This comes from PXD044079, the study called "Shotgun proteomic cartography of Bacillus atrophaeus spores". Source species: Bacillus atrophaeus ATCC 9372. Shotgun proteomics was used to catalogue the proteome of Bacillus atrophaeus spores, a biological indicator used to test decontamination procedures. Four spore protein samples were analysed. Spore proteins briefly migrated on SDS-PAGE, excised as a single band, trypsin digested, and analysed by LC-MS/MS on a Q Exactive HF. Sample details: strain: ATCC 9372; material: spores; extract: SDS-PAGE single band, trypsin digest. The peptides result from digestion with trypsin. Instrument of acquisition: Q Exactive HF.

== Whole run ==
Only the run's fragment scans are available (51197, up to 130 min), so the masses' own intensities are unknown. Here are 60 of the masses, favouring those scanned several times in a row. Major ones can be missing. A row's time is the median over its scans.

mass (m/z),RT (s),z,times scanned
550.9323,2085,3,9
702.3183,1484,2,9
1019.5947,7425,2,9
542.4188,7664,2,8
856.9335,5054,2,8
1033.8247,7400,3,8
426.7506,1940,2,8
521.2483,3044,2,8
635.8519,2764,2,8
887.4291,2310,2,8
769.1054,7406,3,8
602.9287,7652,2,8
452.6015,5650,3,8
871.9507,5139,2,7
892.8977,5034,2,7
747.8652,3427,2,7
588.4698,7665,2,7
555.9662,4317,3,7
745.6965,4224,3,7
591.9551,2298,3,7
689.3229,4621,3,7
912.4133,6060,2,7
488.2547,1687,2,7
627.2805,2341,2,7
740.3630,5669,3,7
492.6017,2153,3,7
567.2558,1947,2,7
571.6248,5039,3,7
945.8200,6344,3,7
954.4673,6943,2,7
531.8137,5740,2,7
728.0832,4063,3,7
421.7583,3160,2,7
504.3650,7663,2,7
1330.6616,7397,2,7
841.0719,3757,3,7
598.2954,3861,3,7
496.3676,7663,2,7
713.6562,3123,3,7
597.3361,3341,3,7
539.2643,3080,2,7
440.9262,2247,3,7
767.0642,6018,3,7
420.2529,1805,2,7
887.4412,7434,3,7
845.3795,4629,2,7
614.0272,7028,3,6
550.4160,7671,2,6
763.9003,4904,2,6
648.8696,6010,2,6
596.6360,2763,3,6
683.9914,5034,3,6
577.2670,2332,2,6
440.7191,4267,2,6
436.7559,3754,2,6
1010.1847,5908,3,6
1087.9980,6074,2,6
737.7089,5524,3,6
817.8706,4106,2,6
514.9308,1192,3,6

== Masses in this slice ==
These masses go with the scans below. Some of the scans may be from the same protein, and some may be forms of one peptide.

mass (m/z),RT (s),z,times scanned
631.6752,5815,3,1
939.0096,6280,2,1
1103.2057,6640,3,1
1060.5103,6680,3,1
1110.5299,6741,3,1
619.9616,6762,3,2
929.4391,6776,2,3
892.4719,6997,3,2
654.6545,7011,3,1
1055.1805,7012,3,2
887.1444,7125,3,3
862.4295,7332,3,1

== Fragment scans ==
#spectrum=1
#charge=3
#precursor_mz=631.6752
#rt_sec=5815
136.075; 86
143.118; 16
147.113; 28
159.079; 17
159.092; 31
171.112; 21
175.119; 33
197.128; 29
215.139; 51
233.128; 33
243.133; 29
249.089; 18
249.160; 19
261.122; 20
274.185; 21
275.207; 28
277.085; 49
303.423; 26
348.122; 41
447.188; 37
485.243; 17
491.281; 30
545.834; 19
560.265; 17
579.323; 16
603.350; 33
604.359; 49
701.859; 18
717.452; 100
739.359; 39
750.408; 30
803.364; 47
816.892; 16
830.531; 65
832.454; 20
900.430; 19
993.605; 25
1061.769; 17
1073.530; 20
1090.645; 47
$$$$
Likeliest peptide: M[Oxidation]EAVLENPYILITDKK (prob. 99%)
From: Chaperonin GroEL (groEL, A0ABM5LTA9)
Labelled peaks: 136.075 imm Y, 143.118 int(AV-28), 147.113 y1, 171.112 int(AV), 197.128 int(IT-18), 215.139 int(IT), 233.128 int(PY-28), 243.133 int(LE), 249.089 a2, 261.122 int(PY), 275.207 y2, 277.085 b2, 348.122 b3, 447.188 b4, 491.281 y4, 545.834 y9^2, 560.265 b5, 604.359 y5, 717.452 y6, 739.359 b7-64, 803.364 b7, 830.531 y7, 900.430 b8, 993.605 y8, 1090.645 y9

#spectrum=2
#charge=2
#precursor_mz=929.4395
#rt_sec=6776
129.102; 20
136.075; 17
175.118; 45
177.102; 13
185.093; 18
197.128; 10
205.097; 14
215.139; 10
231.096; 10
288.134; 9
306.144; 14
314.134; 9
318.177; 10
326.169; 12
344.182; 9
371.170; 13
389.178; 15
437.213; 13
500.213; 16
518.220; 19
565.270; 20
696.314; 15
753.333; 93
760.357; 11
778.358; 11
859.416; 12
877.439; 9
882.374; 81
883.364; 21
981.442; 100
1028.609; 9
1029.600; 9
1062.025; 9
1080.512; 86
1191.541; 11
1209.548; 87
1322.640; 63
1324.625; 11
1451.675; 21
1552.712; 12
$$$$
Likeliest peptide: GFTTELEVVEGMQFDR (prob. 99%)
From: Chaperonin GroEL (groEL, A0ABM5LTA9)
Labelled peaks: 175.118 y1, 177.102 a2, 205.097 b2, 231.096 int(TE), 288.134 b3-18, 306.144 b3, 326.169 int(TEL-18), 344.182 int(TEL), 389.178 b4-18, 437.213 y3, 518.220 b5-18, 565.270 y4, 696.314 y5, 753.333 y6, 778.358 b7, 859.416 b8-18, 882.374 y7, 981.442 y8, 1080.512 y9, 1191.541 y10-18, 1209.548 y10, 1322.640 y11, 1451.675 y12, 1552.712 y13

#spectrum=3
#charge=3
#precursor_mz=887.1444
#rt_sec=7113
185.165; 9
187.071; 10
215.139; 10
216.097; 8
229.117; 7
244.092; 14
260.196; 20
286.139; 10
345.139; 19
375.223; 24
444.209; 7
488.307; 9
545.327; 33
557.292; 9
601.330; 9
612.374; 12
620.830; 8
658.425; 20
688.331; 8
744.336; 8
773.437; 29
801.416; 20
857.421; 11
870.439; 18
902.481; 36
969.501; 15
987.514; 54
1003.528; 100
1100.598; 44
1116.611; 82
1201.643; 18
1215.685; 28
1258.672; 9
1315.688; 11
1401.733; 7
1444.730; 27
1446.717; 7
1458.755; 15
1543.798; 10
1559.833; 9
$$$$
Likeliest peptide: KAMLEDISVLTGGEVITEDLGLDLK (prob. 99%)
From: Chaperonin GroEL (groEL, A0ABM5LTA9)
Labelled peaks: 187.071 int(GE), 215.139 int(LT), 216.097 int(TGG), 229.117 int(DI), 244.092 int(GGE), 260.196 y2, 286.139 int(GEV), 345.139 int(TGGE), 375.223 y3, 488.307 y4, 545.327 y5, 601.330 b11^2, 620.830 b12-18^2, 688.331 b6, 773.437 y7, 801.416 b7, 870.439 b8-18, 902.481 y8, 969.501 b9-18, 987.514 b9, 1003.528 y9, 1100.598 b10, 1116.611 y10, 1201.643 b11, 1215.685 y11, 1258.672 b12, 1315.688 b13, 1401.733 y13, 1444.730 b14, 1458.755 y14, 1543.798 b15

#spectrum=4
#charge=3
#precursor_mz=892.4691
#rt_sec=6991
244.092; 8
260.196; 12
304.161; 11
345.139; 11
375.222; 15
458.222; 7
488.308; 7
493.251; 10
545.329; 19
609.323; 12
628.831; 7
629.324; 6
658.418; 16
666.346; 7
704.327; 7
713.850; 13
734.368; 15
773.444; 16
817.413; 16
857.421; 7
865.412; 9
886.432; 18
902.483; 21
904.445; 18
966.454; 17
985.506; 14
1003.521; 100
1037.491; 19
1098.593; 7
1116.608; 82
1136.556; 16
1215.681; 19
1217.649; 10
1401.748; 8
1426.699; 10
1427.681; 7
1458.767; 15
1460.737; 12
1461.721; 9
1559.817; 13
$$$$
Relative to scan 3, the neutral mass is about 15.97 Da heavier. Shared peaks include scan 3's y3, y4, y5, y7, y8, y11, y13 and y14. Shifted by that mass, divided by the ion's charge: that scan's b11^2 to 609.323.
Likeliest peptide: KAM[Oxidation]LEDISVLTGGEVITEDLGLDLK (prob. 90%)
From: Chaperonin GroEL (groEL, A0ABM5LTA9)
Labelled peaks: 244.092 int(GGE), 260.196 y2, 345.139 int(TGGE), 375.222 y3, 488.308 y4, 493.251 b9-18^2, 545.329 y5, 609.323 b11^2, 628.831 b12-18^2, 629.324 b12-17^2, 658.418 y6, 666.346 b13^2, 704.327 b6, 773.444 y7, 817.413 b7, 886.432 b8-18, 902.483 y8, 904.445 b8, 985.506 b9-18, 1003.521 b9, 1098.593 b10-18, 1116.608 b10, 1215.681 y11, 1217.649 b11, 1401.748 y13, 1458.767 y14, 1460.737 b14, 1559.817 b15

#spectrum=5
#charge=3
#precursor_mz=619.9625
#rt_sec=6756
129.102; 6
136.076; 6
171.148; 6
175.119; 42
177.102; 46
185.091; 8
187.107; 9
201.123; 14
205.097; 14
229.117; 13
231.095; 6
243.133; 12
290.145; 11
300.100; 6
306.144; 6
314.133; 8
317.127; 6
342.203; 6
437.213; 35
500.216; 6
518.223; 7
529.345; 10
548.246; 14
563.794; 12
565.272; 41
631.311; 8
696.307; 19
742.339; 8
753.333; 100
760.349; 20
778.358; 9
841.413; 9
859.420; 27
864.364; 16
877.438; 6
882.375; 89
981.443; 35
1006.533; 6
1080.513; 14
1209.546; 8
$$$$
The same neutral mass as scan 2, at another charge and at about the same time. Recurring here: that scan's y3, y4, y5, y6, y7, y8, y9 and y10.
Likeliest peptide: GFTTELEVVEGMQFDR (prob. 99%)
From: Chaperonin GroEL (groEL, A0ABM5LTA9)
Labelled peaks: 175.119 y1, 177.102 a2, 201.123 int(EV-28), 205.097 b2, 229.117 int(EV), 231.095 int(TE), 243.133 int(EL), 290.145 y2, 306.144 b3, 317.127 int(GMQ), 342.203 int(LEV), 437.213 y3, 518.223 b5-18, 548.246 y4-17, 565.272 y4, 631.311 b6-18, 696.307 y5, 753.333 y6, 760.349 b7-18, 778.358 b7, 859.420 b8-18, 864.364 y7-18, 882.375 y7, 981.443 y8, 1080.513 y9, 1209.546 y10

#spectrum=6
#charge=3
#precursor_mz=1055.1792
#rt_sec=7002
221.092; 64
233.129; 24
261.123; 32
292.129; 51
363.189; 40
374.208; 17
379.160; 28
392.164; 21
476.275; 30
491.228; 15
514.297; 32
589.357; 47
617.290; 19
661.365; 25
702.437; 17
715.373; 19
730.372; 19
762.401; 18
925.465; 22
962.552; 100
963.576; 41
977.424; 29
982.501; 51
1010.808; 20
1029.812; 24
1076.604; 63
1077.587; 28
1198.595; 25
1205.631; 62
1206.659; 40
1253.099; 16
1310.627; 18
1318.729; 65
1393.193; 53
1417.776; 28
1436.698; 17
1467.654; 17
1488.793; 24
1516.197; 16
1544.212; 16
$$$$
Likeliest peptide: GYASPYMVTDSDKMEAVLENPYILITDK (prob. 90%)
From: Chaperonin GroEL (groEL, A0ABM5LTA9)
Labelled peaks: 221.092 b2, 233.129 int(PY-28), 261.123 int(PY), 292.129 b3, 363.189 y3, 374.208 int(PYI), 379.160 b4, 392.164 int(PYM), 476.275 y4, 589.357 y5, 702.437 y6, 962.552 y8, 1076.604 y9, 1205.631 y10, 1318.729 y11, 1393.193 y24^2, 1417.776 y12, 1436.698 y25^2

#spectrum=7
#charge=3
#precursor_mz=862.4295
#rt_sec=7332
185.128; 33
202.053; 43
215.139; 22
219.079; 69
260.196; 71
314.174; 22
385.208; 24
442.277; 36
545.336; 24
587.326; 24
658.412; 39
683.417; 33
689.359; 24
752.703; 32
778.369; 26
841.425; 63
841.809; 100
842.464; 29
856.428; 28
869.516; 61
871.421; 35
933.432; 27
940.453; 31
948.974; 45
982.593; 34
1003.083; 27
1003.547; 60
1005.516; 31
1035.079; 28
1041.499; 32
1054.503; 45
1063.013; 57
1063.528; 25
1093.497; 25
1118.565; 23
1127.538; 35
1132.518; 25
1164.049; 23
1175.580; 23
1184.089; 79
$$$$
Likeliest peptide: AM[Oxidation]LEDISVLTGGEVITEDLGLDLK plus a potassium ion in place of a proton (+37.956 Da), site not determined (prob. 40%)
From: Chaperonin GroEL (groEL, A0ABM5LTA9), if the peptide is right
Labelled peaks: 219.079 b2, 260.196 y2, 545.336 y5, 658.412 y6, 856.428 precursor-18^3, 940.453 y8, 948.974 y18^2, 1005.516 y19^2, 1041.499 y9, 1118.565 y21-18^2, 1127.538 y21^2, 1175.580 y22-17^2, 1184.089 y22^2

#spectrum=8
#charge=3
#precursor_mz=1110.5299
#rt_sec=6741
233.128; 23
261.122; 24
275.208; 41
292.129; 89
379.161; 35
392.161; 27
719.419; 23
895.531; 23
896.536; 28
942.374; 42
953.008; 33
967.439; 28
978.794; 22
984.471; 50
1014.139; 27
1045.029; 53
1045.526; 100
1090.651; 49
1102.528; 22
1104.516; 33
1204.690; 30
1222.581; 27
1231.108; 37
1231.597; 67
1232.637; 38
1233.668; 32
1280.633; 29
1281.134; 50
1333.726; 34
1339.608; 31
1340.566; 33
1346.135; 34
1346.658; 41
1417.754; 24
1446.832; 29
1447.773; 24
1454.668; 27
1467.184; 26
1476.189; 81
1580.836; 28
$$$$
Likeliest peptide: GYASPYMVTDSDKMEAVLENPYILITDKK plus a potassium ion in place of a proton (+37.956 Da), site not determined (prob. 40%)
From: Chaperonin GroEL (groEL, A0ABM5LTA9), if the peptide is right
Labelled peaks: 233.128 int(PY-28), 261.122 int(PY), 275.208 y2, 292.129 b3, 379.161 b4, 392.161 int(PYM), 942.374 b17^2, 1090.651 y9, 1104.516 precursor-18^3, 1204.690 y10, 1222.581 y21-17^2, 1231.108 y21^2, 1280.633 y22^2, 1281.134 y22^2 isotope, 1333.726 y11, 1346.135 y23^2, 1446.832 y12, 1467.184 y25-18^2, 1476.189 y25^2

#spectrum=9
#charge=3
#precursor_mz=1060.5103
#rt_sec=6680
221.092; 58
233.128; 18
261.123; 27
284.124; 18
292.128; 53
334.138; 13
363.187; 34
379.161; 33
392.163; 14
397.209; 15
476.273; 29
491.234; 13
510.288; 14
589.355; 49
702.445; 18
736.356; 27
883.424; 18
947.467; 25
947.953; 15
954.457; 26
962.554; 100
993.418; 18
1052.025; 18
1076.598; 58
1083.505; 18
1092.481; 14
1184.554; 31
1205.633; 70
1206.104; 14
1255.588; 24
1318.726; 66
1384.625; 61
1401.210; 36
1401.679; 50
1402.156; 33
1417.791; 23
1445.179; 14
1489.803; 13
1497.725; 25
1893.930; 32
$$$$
Relative to scan 6, the neutral mass is about 15.99 Da heavier. Shared peaks include scan 6's y4, y5, y6, y8, y9, y10, y11 and y12.
Likeliest peptide: GYASPYM[Oxidation]VTDSDKMEAVLENPYILITDK (prob. 50%); GYASPYMVTDSDKM[Oxidation]EAVLENPYILITDK (prob. 40%)
From: Chaperonin GroEL (groEL, A0ABM5LTA9)
Labelled peaks (top candidate): 221.092 b2, 233.128 int(PY-28), 261.123 int(PY), 292.128 b3, 363.187 y3, 379.161 b4, 476.273 y4, 589.355 y5, 702.445 y6, 962.554 y8, 1076.598 y9, 1205.633 y10, 1318.726 y11, 1417.791 y12
Looks chimeric with: QVPADLIEATEAFGSTTSQR, charge 2, m/z 1061.03; its peaks: 736.356 y7, 883.424 y8, 954.457 y9, 1083.505 y10, 1184.554 y11, 1255.588 y12, 1384.625 y13, 1497.725 y14

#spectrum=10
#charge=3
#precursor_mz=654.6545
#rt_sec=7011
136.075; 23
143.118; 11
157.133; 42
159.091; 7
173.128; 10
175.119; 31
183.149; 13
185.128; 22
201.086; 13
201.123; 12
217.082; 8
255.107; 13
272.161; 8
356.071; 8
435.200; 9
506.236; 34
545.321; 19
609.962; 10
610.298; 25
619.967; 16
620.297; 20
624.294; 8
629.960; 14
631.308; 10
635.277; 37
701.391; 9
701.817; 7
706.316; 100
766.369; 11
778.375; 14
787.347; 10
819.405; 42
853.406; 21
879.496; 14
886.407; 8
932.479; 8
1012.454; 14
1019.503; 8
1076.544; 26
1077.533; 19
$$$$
Likeliest peptide: AISAADEEVGSLIAEAMER (prob. 99%)
From: Chaperonin GroEL (groEL, A0ABM5LTA9)
Labelled peaks: 157.133 a2, 173.128 int(IS-28), 175.119 y1, 185.128 b2, 201.086 int(AE), 201.123 int(IS), 272.161 b3, 435.200 y3, 506.236 y4, 635.277 y5, 706.316 y6, 787.347 b8, 819.405 y7, 886.407 b9, 932.479 y8, 1012.454 b11-18, 1019.503 y9, 1076.544 y10

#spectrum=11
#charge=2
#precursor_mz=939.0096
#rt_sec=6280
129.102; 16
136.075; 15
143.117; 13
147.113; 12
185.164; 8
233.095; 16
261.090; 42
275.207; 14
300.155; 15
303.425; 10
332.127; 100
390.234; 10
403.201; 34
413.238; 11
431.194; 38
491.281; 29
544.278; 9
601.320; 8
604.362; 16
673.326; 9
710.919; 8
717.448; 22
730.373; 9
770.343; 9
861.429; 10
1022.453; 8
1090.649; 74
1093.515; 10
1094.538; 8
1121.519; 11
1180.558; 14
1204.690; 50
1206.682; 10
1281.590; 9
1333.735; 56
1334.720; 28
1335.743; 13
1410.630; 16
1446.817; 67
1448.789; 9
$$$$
Compared with scan 1, the neutral mass is about 16.00 Da lighter. The peaks in common include that scan's y1, y2, y4, y5, y6 and y9. Moved by the same mass: scan 1's b2 to 261.090, b3 to 332.127, b4 to 431.194, b5 to 544.278.
Likeliest peptide: MEAVLENPYILITDKK (prob. 99%)
From: Chaperonin GroEL (groEL, A0ABM5LTA9)
Labelled peaks: 129.102 y1-18, 136.075 imm Y, 147.113 y1, 233.095 a2, 261.090 b2, 275.207 y2, 300.155 int(EAV), 332.127 b3, 390.234 y3, 403.201 a4, 413.238 int(EAVL), 431.194 b4, 491.281 y4, 544.278 b5, 604.362 y5, 673.326 b6, 717.448 y6, 770.343 b7-17, 1090.649 y9, 1204.690 y10, 1333.735 y11, 1446.817 y12

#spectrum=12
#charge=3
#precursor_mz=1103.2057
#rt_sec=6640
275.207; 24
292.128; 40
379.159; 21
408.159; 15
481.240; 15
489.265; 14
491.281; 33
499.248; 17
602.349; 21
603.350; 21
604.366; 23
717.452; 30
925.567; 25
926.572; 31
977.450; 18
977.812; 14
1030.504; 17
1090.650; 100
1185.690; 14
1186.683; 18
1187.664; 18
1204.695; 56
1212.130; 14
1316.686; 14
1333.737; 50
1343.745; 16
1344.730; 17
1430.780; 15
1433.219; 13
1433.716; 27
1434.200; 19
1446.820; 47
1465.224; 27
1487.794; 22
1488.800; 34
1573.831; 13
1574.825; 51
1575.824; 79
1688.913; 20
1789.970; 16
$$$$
Relative to scan 1, the neutral mass is about 1414.59 Da heavier. The peaks in common include that scan's y2, y4, y5, y6 and y9.
Likeliest peptide: GYASPYM[Oxidation]VTDSDKMEAVLENPYILITDKK (prob. 80%); GYASPYMVTDSDKM[Oxidation]EAVLENPYILITDKK (prob. 10%)
From: Chaperonin GroEL (groEL, A0ABM5LTA9)
Labelled peaks (top candidate): 275.207 y2, 292.128 b3, 379.159 b4, 408.159 int(PYM[Oxidation]), 491.281 y4, 604.366 y5, 717.452 y6, 1090.650 y9, 1186.683 y10-18, 1187.664 y10-17, 1204.695 y10, 1212.130 y21^2, 1333.737 y11, 1446.820 y12, 1465.224 y25^2

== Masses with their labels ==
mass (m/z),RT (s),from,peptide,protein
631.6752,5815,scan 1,M[Oxidation]EAVLENPYILITDKK,groEL
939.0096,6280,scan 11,MEAVLENPYILITDKK,groEL
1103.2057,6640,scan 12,GYASPYM[Oxidation]VTDSDKMEAVLENPYILITDKK (site uncertain),groEL
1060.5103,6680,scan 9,GYASPYM[Oxidation]VTDSDKMEAVLENPYILITDK (site uncertain),groEL
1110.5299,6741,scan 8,GYASPYMVTDSDKMEAVLENPYILITDKK + a potassium ion in place of a proton (+37.956 Da) (site open) (only a guess),"groEL, if the peptide is right"
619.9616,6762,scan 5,GFTTELEVVEGMQFDR,groEL
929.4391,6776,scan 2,GFTTELEVVEGMQFDR,groEL
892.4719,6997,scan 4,KAM[Oxidation]LEDISVLTGGEVITEDLGLDLK,groEL
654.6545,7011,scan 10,AISAADEEVGSLIAEAMER,groEL
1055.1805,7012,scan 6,GYASPYMVTDSDKMEAVLENPYILITDK,groEL
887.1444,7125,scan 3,KAMLEDISVLTGGEVITEDLGLDLK,groEL
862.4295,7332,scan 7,AM[Oxidation]LEDISVLTGGEVITEDLGLDLK + a potassium ion in place of a proton (+37.956 Da) (site open) (only a guess),"groEL, if the peptide is right"

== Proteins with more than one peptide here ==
- Scans 1, 2, 3, 4, 5, 6, 9, 10, 11 and 12: 6 peptides of Chaperonin GroEL (groEL, A0ABM5LTA9). These scans cover residues 148-166, 180-224 and 284-308 of its 544 residues. Scans 7 and 8 may belong here too.